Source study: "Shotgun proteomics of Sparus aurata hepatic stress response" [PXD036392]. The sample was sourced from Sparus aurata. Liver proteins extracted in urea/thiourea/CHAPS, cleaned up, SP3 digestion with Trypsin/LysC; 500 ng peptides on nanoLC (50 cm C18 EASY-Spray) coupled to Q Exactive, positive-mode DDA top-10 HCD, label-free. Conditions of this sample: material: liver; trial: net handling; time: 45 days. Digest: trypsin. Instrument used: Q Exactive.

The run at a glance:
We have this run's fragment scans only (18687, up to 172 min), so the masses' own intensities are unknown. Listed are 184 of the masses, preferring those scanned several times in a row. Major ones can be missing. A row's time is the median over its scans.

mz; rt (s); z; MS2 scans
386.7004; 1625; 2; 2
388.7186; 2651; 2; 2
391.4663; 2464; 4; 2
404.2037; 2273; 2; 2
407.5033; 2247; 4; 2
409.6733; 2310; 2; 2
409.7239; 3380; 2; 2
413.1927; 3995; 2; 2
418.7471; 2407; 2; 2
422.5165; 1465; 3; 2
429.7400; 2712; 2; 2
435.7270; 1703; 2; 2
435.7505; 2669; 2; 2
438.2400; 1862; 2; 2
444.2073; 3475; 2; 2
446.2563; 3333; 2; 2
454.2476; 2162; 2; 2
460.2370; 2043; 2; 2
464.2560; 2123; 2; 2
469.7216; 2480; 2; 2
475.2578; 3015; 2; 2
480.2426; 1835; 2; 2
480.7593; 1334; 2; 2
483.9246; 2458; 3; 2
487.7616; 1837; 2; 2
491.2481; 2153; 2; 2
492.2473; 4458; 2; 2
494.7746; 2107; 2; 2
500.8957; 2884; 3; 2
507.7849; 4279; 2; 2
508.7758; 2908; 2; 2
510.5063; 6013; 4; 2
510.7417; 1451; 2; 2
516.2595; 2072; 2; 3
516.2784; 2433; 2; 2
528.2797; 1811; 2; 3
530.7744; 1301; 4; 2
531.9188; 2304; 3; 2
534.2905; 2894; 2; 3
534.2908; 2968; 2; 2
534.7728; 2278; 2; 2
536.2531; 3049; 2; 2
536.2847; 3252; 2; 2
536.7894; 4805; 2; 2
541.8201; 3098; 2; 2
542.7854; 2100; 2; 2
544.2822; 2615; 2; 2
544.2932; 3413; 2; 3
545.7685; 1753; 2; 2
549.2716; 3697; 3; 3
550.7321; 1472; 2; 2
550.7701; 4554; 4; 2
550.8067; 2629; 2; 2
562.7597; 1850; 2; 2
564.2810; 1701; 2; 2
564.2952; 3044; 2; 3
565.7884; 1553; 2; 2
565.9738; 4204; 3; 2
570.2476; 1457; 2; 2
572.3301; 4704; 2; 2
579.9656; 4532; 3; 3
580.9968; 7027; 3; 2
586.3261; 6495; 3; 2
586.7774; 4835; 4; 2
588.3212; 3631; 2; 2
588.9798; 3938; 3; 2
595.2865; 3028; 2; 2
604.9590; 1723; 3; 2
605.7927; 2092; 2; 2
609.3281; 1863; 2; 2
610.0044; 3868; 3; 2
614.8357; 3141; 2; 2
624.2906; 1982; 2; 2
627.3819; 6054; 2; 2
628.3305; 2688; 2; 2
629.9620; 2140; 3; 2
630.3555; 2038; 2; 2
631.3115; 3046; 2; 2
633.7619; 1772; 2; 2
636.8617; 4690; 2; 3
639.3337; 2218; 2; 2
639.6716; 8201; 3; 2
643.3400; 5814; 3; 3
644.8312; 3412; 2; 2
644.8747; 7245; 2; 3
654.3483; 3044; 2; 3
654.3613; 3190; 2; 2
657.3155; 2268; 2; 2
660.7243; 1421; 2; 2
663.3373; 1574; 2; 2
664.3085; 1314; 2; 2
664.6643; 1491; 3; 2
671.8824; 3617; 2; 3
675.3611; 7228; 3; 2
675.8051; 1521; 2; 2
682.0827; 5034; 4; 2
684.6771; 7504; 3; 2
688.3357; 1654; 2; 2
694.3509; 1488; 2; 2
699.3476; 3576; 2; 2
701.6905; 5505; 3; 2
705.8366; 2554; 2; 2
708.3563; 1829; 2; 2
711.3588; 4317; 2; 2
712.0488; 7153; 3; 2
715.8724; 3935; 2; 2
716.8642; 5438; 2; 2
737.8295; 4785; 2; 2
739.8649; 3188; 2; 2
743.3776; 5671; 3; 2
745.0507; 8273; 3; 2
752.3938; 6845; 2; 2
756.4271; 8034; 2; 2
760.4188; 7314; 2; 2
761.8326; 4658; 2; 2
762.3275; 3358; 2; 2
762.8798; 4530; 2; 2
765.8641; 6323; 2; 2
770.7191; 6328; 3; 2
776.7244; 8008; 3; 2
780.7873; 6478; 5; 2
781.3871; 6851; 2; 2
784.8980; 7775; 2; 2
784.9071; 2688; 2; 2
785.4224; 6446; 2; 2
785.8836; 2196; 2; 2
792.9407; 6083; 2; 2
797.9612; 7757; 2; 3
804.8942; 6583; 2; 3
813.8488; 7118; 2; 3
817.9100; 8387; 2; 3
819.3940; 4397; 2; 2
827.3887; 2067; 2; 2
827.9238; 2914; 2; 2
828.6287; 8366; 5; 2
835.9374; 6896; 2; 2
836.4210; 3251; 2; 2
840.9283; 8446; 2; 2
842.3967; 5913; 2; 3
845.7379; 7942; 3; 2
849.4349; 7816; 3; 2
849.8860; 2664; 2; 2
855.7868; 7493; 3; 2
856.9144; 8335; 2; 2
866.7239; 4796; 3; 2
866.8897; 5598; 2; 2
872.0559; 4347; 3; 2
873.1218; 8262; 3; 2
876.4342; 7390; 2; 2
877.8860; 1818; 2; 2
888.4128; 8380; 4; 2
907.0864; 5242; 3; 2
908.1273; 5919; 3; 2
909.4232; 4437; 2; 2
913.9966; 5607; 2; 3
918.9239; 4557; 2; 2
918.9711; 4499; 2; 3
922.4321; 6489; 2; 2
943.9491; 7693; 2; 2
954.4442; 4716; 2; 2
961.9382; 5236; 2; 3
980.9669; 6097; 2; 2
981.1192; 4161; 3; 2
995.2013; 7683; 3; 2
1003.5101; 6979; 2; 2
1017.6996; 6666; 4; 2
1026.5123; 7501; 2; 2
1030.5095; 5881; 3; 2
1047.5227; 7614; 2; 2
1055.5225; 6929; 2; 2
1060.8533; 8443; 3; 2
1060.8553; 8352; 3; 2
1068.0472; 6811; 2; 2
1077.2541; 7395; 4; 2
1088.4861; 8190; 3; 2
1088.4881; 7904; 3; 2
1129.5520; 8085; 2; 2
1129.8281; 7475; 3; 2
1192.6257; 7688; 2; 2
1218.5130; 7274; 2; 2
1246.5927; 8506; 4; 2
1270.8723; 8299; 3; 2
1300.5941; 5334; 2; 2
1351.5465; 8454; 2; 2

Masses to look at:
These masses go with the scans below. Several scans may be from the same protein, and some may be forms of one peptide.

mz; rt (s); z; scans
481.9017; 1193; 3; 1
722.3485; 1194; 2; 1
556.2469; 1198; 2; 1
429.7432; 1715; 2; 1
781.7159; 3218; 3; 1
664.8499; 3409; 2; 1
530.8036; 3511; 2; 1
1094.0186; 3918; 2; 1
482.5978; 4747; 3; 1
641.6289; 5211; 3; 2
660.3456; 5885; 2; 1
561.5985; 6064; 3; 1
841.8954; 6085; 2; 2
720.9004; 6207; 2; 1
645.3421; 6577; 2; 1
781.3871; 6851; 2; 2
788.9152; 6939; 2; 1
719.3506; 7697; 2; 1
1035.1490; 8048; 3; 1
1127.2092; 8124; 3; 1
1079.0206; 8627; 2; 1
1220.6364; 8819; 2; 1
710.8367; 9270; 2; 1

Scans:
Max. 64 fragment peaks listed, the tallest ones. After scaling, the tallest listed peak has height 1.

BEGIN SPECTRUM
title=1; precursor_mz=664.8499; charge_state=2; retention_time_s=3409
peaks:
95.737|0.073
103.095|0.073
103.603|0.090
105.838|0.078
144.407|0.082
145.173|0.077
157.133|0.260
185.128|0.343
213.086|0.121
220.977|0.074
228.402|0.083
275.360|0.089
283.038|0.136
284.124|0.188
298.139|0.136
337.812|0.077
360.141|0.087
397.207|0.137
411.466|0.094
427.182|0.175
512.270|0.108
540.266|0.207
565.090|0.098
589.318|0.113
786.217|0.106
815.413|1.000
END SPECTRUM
Putative IDs:
  LAETVPEAELEK (90%)
Identified fragments: y7+ = 815.413, b2+ = 185.128, a2+ = 157.133, int(PEAEL) = 540.266, int(PEAE) = 427.182, b4-H2O+ = 397.207, int(PEA) = 298.139, y5+ = 589.318

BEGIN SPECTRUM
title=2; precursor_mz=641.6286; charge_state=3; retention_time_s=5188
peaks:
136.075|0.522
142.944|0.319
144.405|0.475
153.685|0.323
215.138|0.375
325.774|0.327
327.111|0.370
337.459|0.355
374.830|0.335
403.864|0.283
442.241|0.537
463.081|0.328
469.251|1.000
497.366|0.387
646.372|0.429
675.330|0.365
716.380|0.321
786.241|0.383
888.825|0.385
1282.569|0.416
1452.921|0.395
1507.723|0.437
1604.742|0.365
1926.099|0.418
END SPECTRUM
Putative IDs:
  LTQGC[Carbamidomethyl]MLC[Carbamidomethyl]FGQSAFFR (60%)
  none of these (40%)
Identified fragments: y3+ = 469.251, b2+ = 215.138

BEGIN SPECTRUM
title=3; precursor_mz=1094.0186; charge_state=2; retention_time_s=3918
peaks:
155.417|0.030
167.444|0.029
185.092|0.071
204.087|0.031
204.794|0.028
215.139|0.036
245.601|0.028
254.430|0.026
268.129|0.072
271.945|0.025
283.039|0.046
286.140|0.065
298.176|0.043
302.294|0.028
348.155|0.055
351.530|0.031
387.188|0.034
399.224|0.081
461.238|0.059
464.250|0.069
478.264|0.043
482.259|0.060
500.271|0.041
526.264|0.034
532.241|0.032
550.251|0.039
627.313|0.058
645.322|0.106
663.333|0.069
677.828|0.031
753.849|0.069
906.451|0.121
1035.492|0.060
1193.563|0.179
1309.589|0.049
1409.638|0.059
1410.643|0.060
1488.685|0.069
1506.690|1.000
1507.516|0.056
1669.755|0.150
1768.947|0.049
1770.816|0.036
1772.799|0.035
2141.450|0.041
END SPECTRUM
Putative IDs:
  LTTTTYPTDGTEGELETTTR (90%)
Identified fragments: y14+ = 1506.690, y11+ = 1193.563, y15+ = 1669.755, y8+ = 906.451, b4-H2O+ = 399.224, b6-H2O+ = 663.333, y14++ = 753.849, y14-H2O+ = 1488.685, y13+ 13C = 1410.643, y9+ = 1035.492, y4-NH3+ = 461.238, y13+ = 1409.638, y4+ = 478.264, b3-H2O+ = 298.176, b5-H2O+ = 500.271, y16+ = 1770.816, b2+ = 215.139

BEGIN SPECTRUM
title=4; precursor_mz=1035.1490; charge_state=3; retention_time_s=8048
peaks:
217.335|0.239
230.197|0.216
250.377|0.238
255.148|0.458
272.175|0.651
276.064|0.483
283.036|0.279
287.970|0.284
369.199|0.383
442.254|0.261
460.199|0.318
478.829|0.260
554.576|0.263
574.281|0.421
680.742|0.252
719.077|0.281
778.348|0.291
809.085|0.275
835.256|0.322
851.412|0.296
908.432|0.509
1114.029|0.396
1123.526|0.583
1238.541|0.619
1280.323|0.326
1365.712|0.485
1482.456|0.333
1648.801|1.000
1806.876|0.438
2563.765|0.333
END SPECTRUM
Putative IDs:
  WLC[Carbamidomethyl]DVGFGSAGFSAPLSLDTNGPQEQGHR (90%)
Identified fragments: y15+ = 1648.801, a2+ = 272.175, y11+ = 1238.541, y10+ = 1123.526, y8+ = 908.432, int(C[Carbamidomethyl]D) = 276.064, y17+ = 1806.876, y3+ = 369.199, b3+ = 460.199, y7+ = 851.412

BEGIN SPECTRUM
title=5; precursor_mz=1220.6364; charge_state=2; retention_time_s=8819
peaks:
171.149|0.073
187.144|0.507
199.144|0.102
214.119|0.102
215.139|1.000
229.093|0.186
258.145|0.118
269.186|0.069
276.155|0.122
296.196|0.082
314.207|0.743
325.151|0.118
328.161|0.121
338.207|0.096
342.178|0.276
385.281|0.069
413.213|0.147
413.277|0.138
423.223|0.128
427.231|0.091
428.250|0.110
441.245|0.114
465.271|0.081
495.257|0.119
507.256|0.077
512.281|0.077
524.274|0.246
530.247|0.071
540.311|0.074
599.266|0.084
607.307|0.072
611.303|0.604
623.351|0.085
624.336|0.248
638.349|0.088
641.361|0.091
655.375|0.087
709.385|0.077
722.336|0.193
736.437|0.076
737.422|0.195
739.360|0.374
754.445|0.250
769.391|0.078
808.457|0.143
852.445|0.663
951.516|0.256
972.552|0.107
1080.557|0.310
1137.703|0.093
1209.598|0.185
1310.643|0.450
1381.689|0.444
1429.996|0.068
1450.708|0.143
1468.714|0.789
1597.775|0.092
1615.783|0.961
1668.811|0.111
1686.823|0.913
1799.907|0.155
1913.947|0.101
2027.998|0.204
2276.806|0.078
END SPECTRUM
Putative IDs:
  TLVVNNLAFSATEEVLQSTFEK (99%)
Identified fragments: b2+ = 215.139, y14+ = 1615.783, y15+ = 1686.823, y13+ = 1468.714, b3+ = 314.207, y7+ = 852.445, y5+ = 611.303, a2+ = 187.144, y11+ = 1310.643, y12+ = 1381.689, y6+ = 739.360, y9+ = 1080.557, int(NNL) = 342.178, y8+ = 951.516, b7+ = 754.445, b6-NH3+ = 624.336, y4+ = 524.274, y18+ = 2027.998, b7-NH3+ = 737.422, y6-NH3+ = 722.336, int(NN) = 229.093, y10+ = 1209.598, y16+ = 1799.907, int(NNLA) = 413.213, y13-H2O+ = 1450.708, b8-NH3+ = 808.457, b4+ = 413.277, y3+ = 423.223, y2+ = 276.155, int(VNN) = 328.161, y2-H2O+ = 258.145, int(VNNL) = 441.245, y15-H2O+ = 1668.811, int(VLQS) = 428.250, b9+ = 972.552, int(VV) = 199.144, int(VN) = 214.119, y17+ = 1913.947, y14-H2O+ = 1597.775, int(VVNN) = 427.231, b6+ = 641.361, b6-H2O+ = 623.351, b3-H2O+ = 296.196, b7-H2O+ = 736.437, int(VV-CO) = 171.149, a4+ = 385.281

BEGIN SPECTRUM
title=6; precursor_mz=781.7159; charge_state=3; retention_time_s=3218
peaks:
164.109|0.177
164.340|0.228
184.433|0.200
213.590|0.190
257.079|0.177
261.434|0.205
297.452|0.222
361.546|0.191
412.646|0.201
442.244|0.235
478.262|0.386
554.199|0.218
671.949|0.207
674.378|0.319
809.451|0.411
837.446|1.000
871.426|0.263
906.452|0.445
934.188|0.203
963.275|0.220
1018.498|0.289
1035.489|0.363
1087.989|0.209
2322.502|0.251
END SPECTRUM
Against scan 3, this peptide measures about 156.10 Da heavier. Shared peaks include that scan's y4+, y8+ and y9+.
Putative IDs:
  RLTTTTYPTDGTEGELETTTR (90%)
Identified fragments: b7+ = 837.446, y8+ = 906.452, a7+ = 809.451, y4+ = 478.262, y9+ = 1035.489, b6+ = 674.378

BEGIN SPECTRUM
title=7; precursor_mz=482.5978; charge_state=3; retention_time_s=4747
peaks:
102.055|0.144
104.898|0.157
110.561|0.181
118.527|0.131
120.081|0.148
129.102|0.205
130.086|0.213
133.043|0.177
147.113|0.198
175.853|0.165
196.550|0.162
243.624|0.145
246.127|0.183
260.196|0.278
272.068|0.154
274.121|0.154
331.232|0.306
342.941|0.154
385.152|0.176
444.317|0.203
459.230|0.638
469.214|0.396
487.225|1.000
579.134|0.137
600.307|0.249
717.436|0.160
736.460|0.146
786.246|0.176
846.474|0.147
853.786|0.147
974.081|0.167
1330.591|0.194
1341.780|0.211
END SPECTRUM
Putative IDs:
  RDNTIEC[Carbamidomethyl]IIAIK (99%)
Identified fragments: b4+ = 487.225, a4+ = 459.230, b4-H2O+ = 469.214, y3+ = 331.232, y2+ = 260.196, b5+ = 600.307, y1-NH3+ = 130.086, y1-H2O+ = 129.102, y4+ = 444.317, y1+ = 147.113, int(C[Carbamidomethyl]I-CO) = 246.127, Imm-C(cam) = 133.043, y6+ = 717.436, int(C[Carbamidomethyl]I) = 274.121, y7+ = 846.474, Imm-E = 102.055

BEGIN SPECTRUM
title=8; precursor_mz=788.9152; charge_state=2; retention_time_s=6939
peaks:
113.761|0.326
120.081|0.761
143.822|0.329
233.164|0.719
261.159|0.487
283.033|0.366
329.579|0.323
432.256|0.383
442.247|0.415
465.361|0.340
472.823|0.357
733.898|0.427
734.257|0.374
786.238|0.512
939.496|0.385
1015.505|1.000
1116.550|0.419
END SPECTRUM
Putative IDs:
  FISITPEELDSVAR (90%)
Identified fragments: y9+ = 1015.505, Imm-F = 120.081, a2+ = 233.164, b2+ = 261.159, y10+ = 1116.550, y4+ = 432.256

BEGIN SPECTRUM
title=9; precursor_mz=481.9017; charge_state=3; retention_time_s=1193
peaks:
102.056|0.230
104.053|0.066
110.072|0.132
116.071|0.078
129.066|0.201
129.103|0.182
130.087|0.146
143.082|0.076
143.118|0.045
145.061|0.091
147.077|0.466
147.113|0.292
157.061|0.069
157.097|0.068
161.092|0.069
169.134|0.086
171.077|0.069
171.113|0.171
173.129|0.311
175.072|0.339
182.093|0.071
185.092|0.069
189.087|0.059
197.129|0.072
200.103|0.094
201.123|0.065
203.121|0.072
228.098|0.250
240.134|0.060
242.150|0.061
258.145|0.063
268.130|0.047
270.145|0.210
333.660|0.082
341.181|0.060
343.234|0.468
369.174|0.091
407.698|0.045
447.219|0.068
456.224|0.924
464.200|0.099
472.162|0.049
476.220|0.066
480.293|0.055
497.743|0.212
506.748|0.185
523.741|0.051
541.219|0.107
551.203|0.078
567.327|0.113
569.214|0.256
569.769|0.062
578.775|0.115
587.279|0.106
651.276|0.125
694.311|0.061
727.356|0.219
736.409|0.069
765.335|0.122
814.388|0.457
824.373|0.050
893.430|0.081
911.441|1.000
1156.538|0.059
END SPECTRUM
Putative IDs:
  SSIGSTPSC[Carbamidomethyl]SHPVK (99%)
Identified fragments: y8+ = 911.441, y8++ = 456.224, y3+ = 343.234, a2+ = 147.077, y7+ = 814.388, b2+ = 175.072, int(SI-CO) = 173.129, y1+ = 147.113, int(PSC[Carbamidomethyl]SH) = 569.214, y6+ = 727.356, y9-H2O++ = 497.743, b3-H2O+ = 270.145, y9++ = 506.748, y1-H2O+ = 129.103, int(IG) = 171.113, y1-NH3+ = 130.087, Imm-H = 110.072, y11++ = 578.775, y5+ = 567.327, int(GS) = 145.061, int(PV-CO) = 169.134, y8-H2O+ = 893.430, int(PV) = 197.129, int(ST-H2O) = 171.077, int(PS) = 185.092, b2-H2O+ = 157.061, int(ST-CO) = 161.092, y8-H2O++ = 447.219, int(PS-CO) = 157.097, int(SI) = 201.123, int(SIG) = 258.145, y11-H2O++ = 569.769, int(SIG-H2O) = 240.134, y11+ = 1156.538, int(ST) = 189.087, y4+ = 480.293, int(SC[Carbamidomethyl]SH) = 472.162, y7++ = 407.698, int(IG-CO) = 143.118

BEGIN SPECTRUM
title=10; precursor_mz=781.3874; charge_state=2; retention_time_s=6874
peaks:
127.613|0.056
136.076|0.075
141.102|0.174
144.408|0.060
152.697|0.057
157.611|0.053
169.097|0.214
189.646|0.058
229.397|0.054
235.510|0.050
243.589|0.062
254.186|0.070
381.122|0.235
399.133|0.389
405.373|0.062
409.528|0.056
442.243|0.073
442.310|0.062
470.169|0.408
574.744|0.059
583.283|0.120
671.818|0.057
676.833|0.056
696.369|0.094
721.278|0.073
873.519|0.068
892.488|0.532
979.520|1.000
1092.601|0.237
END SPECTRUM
Putative IDs:
  SRDMKFLTGYESK (45%)
  none of these (55%)
Identified fragments: b8+ = 979.520, y5+ = 583.283, Imm-Y = 136.076

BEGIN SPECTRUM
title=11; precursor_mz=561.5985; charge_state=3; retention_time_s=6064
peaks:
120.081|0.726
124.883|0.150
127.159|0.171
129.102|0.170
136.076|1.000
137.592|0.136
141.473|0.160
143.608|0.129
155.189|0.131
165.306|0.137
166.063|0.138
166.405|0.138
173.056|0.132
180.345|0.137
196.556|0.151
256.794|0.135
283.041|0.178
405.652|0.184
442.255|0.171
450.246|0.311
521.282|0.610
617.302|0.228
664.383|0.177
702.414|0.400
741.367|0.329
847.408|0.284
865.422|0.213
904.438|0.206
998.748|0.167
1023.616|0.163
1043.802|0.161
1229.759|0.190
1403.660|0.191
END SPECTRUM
Putative IDs:
  ASSIEQYYGYAGAFR (90%)
Identified fragments: Imm-Y = 136.076, Imm-F = 120.081, y5+ = 521.282, y7+ = 741.367, y4+ = 450.246, y8+ = 904.438

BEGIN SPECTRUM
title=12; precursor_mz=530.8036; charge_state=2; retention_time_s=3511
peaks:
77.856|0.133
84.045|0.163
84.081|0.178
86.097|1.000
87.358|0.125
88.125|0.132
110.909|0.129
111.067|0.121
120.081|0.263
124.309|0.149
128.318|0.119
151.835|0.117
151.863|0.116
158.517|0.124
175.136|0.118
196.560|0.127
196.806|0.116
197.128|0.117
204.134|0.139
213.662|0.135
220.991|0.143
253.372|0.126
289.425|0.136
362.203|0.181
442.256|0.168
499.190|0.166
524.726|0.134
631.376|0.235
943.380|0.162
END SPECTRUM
Putative IDs:
  TSLQGVLSAGK (90%)
Identified fragments: Imm-L/I = 86.097, y7+ = 631.376, y4+ = 362.203, Imm-K-NH3 = 84.081, Imm-Q-NH3 = 84.045, y2+ = 204.134

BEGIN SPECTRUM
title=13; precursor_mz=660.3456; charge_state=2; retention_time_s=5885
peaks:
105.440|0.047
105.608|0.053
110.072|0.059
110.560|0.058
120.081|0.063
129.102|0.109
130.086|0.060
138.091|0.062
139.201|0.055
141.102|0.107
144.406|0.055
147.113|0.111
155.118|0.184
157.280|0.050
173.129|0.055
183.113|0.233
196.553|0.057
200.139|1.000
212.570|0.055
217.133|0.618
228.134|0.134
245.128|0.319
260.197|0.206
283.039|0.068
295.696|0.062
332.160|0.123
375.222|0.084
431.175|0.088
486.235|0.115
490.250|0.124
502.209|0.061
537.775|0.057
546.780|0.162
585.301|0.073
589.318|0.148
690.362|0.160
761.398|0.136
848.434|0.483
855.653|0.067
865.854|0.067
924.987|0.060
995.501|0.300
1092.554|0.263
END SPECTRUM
Putative IDs:
  NLPFSATVDDLK (99%)
Identified fragments: a2+ = 200.139, int(PF-CO) = 217.133, y8+ = 848.434, int(PF) = 245.128, y9+ = 995.501, y10+ = 1092.554, y2+ = 260.197, y10++ = 546.780, y6+ = 690.362, y5+ = 589.318, y7+ = 761.398, b2+ = 228.134, y4+ = 490.250, int(PFS) = 332.160, y1+ = 147.113, y1-H2O+ = 129.102, int(TVDD) = 431.175, y3+ = 375.222, Imm-F = 120.081, y1-NH3+ = 130.086, y10-H2O++ = 537.775

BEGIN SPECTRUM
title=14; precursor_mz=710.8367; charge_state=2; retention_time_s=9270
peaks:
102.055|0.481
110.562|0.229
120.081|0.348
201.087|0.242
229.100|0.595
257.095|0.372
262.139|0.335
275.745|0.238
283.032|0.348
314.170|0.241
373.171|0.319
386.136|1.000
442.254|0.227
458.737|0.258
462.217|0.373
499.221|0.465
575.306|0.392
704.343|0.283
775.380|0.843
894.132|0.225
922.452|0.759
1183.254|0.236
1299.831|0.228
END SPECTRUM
Putative IDs:
  C[Pyro-carbamidomethyl]LELFAELAEDK (75%)
  none of these (25%)
Identified fragments: b3+ = 386.136, y7+ = 775.380, y8+ = 922.452, a2+ = 229.100, Imm-E = 102.055, b4+ = 499.221, y5+ = 575.306, y4+ = 462.217, b2+ = 257.095, Imm-F = 120.081, y2+ = 262.139, y3-H2O+ = 373.171, y6+ = 704.343, int(AE) = 201.087, int(AEL) = 314.170

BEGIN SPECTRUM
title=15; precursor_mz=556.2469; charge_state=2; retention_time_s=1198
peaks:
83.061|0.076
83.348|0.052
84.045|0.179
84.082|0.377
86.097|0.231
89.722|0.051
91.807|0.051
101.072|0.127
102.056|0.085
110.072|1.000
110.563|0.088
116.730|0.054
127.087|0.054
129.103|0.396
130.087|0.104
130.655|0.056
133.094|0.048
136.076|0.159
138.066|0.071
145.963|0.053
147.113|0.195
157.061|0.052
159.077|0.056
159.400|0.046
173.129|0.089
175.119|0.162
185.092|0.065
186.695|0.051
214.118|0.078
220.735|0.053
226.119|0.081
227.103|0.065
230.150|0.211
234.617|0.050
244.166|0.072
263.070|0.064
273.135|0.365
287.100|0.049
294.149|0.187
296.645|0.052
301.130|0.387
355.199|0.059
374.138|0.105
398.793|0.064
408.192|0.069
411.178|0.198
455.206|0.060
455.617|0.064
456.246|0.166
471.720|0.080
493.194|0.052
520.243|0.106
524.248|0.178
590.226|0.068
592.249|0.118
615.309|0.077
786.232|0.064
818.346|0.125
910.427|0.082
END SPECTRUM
Putative IDs:
  HYQYPEM[Oxidation]K (98%)
Identified fragments: Imm-H = 110.072, y1-H2O+ = 129.103, b2+ = 301.130, Imm-K-NH3 = 84.082, a2+ = 273.135, y2-CH4SO+ = 230.150, b3-H2O+ = 411.178, y1+ = 147.113, y2+ = 294.149, Imm-E-H2O = 84.045, prec-CH4SO++ = 524.248, y4-CH4SO+ = 456.246, Imm-Y = 136.076, Imm-Q = 101.072, b6+ = 818.346, b4+ = 592.249, y4+ = 520.243, int(PEM[Oxidation]) = 374.138, y1-NH3+ = 130.087, Imm-E = 102.056, y7-CH4SO+ = 910.427

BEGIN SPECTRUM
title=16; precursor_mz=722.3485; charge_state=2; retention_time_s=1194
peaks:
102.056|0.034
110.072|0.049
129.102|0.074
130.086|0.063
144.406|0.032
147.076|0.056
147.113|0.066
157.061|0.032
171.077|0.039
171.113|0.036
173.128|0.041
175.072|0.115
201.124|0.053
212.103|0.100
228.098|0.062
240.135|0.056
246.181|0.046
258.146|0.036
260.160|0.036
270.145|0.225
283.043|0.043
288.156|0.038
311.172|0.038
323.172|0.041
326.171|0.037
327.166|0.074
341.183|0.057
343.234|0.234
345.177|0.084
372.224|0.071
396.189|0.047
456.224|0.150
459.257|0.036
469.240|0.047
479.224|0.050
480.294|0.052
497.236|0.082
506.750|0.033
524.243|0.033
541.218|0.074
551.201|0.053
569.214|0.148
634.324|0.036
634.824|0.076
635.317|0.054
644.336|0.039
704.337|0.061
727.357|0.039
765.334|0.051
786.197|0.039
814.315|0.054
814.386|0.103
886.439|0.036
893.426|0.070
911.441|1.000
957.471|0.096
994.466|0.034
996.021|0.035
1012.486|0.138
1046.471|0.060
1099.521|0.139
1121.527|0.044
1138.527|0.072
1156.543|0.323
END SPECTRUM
Same neutral mass as scan 9, at another charge and at about the same time. The peaks in common include that scan's y3+, y4+, y6+, y7+, y8+, y8++, y9++ and y11+.
Putative IDs:
  SSIGSTPSC[Carbamidomethyl]SHPVK (99%)
Identified fragments: y8+ = 911.441, y11+ = 1156.543, y3+ = 343.234, b3-H2O+ = 270.145, y8++ = 456.224, int(PSC[Carbamidomethyl]SH) = 569.214, y10+ = 1099.521, y9+ = 1012.486, b2+ = 175.072, y7+ = 814.386, b4+ = 345.177, b4-H2O+ = 327.166, y1-H2O+ = 129.102, y11-H2O+ = 1138.527, y8-H2O+ = 893.426, y1+ = 147.113, y1-NH3+ = 130.086, a2+ = 147.076, int(SIG-H2O) = 240.135, y12++ = 635.317, int(SI) = 201.124, y4+ = 480.294, Imm-H = 110.072, y2+ = 246.181, int(SI-CO) = 173.128, y6+ = 727.357, b3+ = 288.156, a3+ = 260.160, int(SIG) = 258.146, int(IG) = 171.113, y9++ = 506.750, b2-H2O+ = 157.061

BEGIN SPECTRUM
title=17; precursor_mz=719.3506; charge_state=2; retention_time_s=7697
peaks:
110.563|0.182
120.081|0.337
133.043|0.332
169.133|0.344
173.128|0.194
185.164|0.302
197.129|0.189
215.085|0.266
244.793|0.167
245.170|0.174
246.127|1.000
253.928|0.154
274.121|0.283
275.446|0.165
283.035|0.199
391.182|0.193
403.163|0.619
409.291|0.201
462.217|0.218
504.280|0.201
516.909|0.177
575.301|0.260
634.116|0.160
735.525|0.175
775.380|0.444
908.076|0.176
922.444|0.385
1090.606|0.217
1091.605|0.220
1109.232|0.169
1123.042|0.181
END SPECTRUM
Putative IDs:
  C[Carbamidomethyl]LELFAELAEDK (99%)
Identified fragments: a2+ = 246.127, b3+ = 403.163, y7+ = 775.380, y8+ = 922.444, Imm-F = 120.081, a1+ = 133.043, b2+ = 274.121, y5+ = 575.301, y4+ = 462.217, y3+ = 391.182

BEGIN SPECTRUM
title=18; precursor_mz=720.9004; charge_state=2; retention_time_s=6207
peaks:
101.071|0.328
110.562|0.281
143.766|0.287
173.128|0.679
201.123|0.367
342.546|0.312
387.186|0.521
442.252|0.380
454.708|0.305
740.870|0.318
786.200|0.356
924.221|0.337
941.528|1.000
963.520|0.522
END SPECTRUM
Putative IDs:
  SLGEIPIVENEIK (90%)
Identified fragments: y8+ = 941.528, a2+ = 173.128, b4+ = 387.186, b2+ = 201.123

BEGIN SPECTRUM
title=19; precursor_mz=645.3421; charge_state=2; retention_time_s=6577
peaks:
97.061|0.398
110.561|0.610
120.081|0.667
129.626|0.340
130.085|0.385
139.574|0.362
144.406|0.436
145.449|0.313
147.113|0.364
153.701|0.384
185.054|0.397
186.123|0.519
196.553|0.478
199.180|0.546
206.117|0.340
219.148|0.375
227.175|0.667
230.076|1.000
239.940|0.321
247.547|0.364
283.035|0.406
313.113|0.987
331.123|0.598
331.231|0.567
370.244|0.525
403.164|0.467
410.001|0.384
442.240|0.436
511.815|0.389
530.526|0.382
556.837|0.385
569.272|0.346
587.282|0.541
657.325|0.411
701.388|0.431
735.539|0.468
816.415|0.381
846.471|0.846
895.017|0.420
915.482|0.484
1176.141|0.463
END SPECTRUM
Relative to scan 7, the neutral mass is about 156.10 Da lighter. Recurring here: scan 7's y1+, y3+ and y7+. Moved by the same mass: that scan's b4+ to 331.123 (b3+ here).
Putative IDs:
  DNTIEC[Carbamidomethyl]IIAIK (99%)
Identified fragments: b2+ = 230.076, b3-H2O+ = 313.113, y7+ = 846.471, b3+ = 331.123, y3+ = 331.231, int(IEC[Carbamidomethyl]) = 403.164, y1-NH3+ = 130.085, y1+ = 147.113

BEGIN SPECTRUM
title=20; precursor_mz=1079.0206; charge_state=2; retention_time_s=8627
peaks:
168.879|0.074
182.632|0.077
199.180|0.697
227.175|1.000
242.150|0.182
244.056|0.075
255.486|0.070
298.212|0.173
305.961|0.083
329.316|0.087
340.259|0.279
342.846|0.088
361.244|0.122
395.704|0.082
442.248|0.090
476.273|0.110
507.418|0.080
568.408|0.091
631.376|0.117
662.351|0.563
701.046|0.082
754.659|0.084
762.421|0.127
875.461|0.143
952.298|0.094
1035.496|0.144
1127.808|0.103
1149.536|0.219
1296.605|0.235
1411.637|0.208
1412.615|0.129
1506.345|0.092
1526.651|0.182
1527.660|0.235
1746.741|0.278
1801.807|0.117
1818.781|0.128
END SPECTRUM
Putative IDs:
  LLLAGYDDFNC[Carbamidomethyl]NVWDTLK (99%)
Identified fragments: b2+ = 227.175, a2+ = 199.180, y5+ = 662.351, b3+ = 340.259, y14+ = 1746.741, y12+ 13C = 1527.660, y10+ = 1296.605, y9+ = 1149.536, y11+ = 1411.637, int(LAG) = 242.150, y12+ = 1526.651, int(LLA) = 298.212, y8+ = 1035.496, y7+ = 875.461, y3+ = 361.244, b6+ = 631.376, y4+ = 476.273

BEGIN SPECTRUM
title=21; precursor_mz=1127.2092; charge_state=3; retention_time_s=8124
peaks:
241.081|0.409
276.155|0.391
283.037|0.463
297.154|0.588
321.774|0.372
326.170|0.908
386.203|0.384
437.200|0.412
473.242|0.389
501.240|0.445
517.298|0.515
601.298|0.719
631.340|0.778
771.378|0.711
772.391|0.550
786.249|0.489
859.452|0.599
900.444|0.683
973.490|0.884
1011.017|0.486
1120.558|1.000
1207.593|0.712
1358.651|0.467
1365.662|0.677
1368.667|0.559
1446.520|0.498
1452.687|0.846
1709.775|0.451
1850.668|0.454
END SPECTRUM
Putative IDs:
  GLEPIDFQPQAGFAAQGAESGTSFNDINLQEK (90%)
Identified fragments: y9+ = 1120.558, int(PID) = 326.170, y8+ = 973.490, y13+ = 1452.687, y5+ = 631.340, int(PIDFQ) = 601.298, y10+ = 1207.593, b8+ = 900.444, y12+ = 1365.662, y7+ = 859.452, int(PQA) = 297.154, b7+ = 772.391, y4+ = 517.298, y16+ = 1709.775, y2+ = 276.155, y3-H2O+ = 386.203

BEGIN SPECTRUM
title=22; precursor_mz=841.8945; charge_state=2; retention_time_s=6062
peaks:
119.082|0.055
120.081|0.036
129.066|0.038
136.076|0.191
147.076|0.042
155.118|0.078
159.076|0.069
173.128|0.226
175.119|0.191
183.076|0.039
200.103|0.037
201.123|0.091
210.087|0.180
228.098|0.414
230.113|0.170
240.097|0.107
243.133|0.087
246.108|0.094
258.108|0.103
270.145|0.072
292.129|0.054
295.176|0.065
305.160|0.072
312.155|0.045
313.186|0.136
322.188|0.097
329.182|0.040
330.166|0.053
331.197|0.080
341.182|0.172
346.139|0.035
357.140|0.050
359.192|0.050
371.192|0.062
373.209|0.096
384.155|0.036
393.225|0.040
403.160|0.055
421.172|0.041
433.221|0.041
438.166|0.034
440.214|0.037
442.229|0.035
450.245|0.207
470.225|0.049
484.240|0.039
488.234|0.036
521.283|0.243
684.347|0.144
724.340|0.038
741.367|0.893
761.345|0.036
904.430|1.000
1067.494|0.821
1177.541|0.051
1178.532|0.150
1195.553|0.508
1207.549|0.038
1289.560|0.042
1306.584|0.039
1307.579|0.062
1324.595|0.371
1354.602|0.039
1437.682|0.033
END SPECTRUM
Same neutral mass as scan 11, at another charge and at about the same time. The peaks in common include that scan's y4+, y5+, y7+ and y8+.
Putative IDs:
  ASSIEQYYGYAGAFR (99%)
Identified fragments: y8+ = 904.430, y7+ = 741.367, y9+ = 1067.494, y10+ = 1195.553, b3-H2O+ = 228.098, y11+ = 1324.595, y5+ = 521.283, int(SI-CO) = 173.128, y4+ = 450.245, Imm-Y = 136.076, y1+ = 175.119, b4-H2O+ = 341.182, int(EQ-CO) = 230.113, y10-NH3+ = 1178.532, y6+ = 684.347, int(EQ-H2O) = 240.097, int(EQ) = 258.108, y2+ = 322.188, b3+ = 246.108, int(SI) = 201.123, int(IE) = 243.133, a4+ = 331.197, y2-NH3+ = 305.160, b2+ = 159.076, int(IEQ) = 371.192, y11-NH3+ = 1307.579, int(EQY-H2O) = 403.160, int(QY) = 292.129, int(SIE) = 330.166, b4+ = 359.192, b5-H2O+ = 470.225, int(SIE-H2O) = 312.155, int(EQY) = 421.172, y4-NH3+ = 433.221, y3+ = 393.225, y11-H2O+ = 1306.584, int(AG) = 129.066, y7-NH3+ = 724.340, int(AGA) = 200.103, b7-H2O+ = 761.345, Imm-F = 120.081, int(YYG) = 384.155, b5+ = 488.234, y12+ = 1437.682

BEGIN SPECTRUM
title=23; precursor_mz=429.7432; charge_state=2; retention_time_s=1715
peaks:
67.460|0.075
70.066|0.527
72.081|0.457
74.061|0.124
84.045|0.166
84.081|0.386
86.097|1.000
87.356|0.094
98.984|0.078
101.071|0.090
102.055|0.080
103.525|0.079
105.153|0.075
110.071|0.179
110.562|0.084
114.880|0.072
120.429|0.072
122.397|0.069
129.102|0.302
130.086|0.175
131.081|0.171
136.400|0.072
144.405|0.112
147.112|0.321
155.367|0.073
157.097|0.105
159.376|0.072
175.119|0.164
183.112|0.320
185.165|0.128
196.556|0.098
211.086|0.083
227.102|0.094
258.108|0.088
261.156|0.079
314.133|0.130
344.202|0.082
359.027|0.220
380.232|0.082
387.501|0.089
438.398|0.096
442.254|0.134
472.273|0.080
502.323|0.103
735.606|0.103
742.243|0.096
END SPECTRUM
Putative IDs: unassigned

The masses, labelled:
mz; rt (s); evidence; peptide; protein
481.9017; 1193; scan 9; SSIGSTPSC[Carbamidomethyl]SHPVK; D-serine dehydratase (A0A671YLA9)
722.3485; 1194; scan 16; SSIGSTPSC[Carbamidomethyl]SHPVK; D-serine dehydratase (A0A671YLA9)
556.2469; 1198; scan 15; HYQYPEM[Oxidation]K; ABCE1
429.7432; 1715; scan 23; unknown; -
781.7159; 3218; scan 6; RLTTTTYPTDGTEGELETTTR; arylamine N-acetyltransferase (A0A671XEL2)
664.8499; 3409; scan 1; LAETVPEAELEK; cnp
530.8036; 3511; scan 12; TSLQGVLSAGK; Zgc:152951 (A0A671XD13)
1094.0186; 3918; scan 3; LTTTTYPTDGTEGELETTTR; arylamine N-acetyltransferase (A0A671XEL2)
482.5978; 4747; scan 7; RDNTIEC[Carbamidomethyl]IIAIK; Serotransferrin (F2YLA1)
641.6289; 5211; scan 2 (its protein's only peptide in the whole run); LTQGC[Carbamidomethyl]MLC[Carbamidomethyl]FGQSAFFR (uncertain); phldb1a, if the peptide is right (rests on one peptide)
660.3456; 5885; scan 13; NLPFSATVDDLK; ncl
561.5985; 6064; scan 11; ASSIEQYYGYAGAFR; Serotransferrin (F2YLA1)
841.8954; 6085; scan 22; ASSIEQYYGYAGAFR; Serotransferrin (F2YLA1)
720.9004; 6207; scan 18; SLGEIPIVENEIK; COPB1
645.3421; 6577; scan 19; DNTIEC[Carbamidomethyl]IIAIK; Serotransferrin (F2YLA1)
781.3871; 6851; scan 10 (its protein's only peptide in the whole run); SRDMKFLTGYESK (only a guess); COQ8A, if the peptide is right (rests on one peptide)
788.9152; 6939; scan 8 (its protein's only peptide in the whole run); FISITPEELDSVAR; DDRGK1 (rests on one peptide)
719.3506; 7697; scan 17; C[Carbamidomethyl]LELFAELAEDK; HSP90AB1
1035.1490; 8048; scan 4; WLC[Carbamidomethyl]DVGFGSAGFSAPLSLDTNGPQEQGHR; arylamine N-acetyltransferase (A0A671XEL2)
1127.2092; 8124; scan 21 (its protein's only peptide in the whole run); GLEPIDFQPQAGFAAQGAESGTSFNDINLQEK; CZIB (rests on one peptide)
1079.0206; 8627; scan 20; LLLAGYDDFNC[Carbamidomethyl]NVWDTLK; gnb1a
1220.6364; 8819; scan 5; TLVVNNLAFSATEEVLQSTFEK; ncl
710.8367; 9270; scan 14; C[Pyro-carbamidomethyl]LELFAELAEDK (uncertain); HSP90AB1, if the peptide is right

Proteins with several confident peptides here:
- Scans 3, 4 and 6: 3 peptides of arylamine N-acetyltransferase (A0A671XEL2). These scans cover residues 123-151 and 230-250 of its 260 residues.
- Scans 5 and 13: 2 peptides of Nucleolin (ncl, A0A671Z3U5). These scans cover residues 364-375 and 449-470 of its 694 residues.
- Scans 7, 11, 19 and 22: 3 peptides of Serotransferrin (Tf, F2YLA1). These scans cover residues 52-63 and 515-529 of its 691 residues.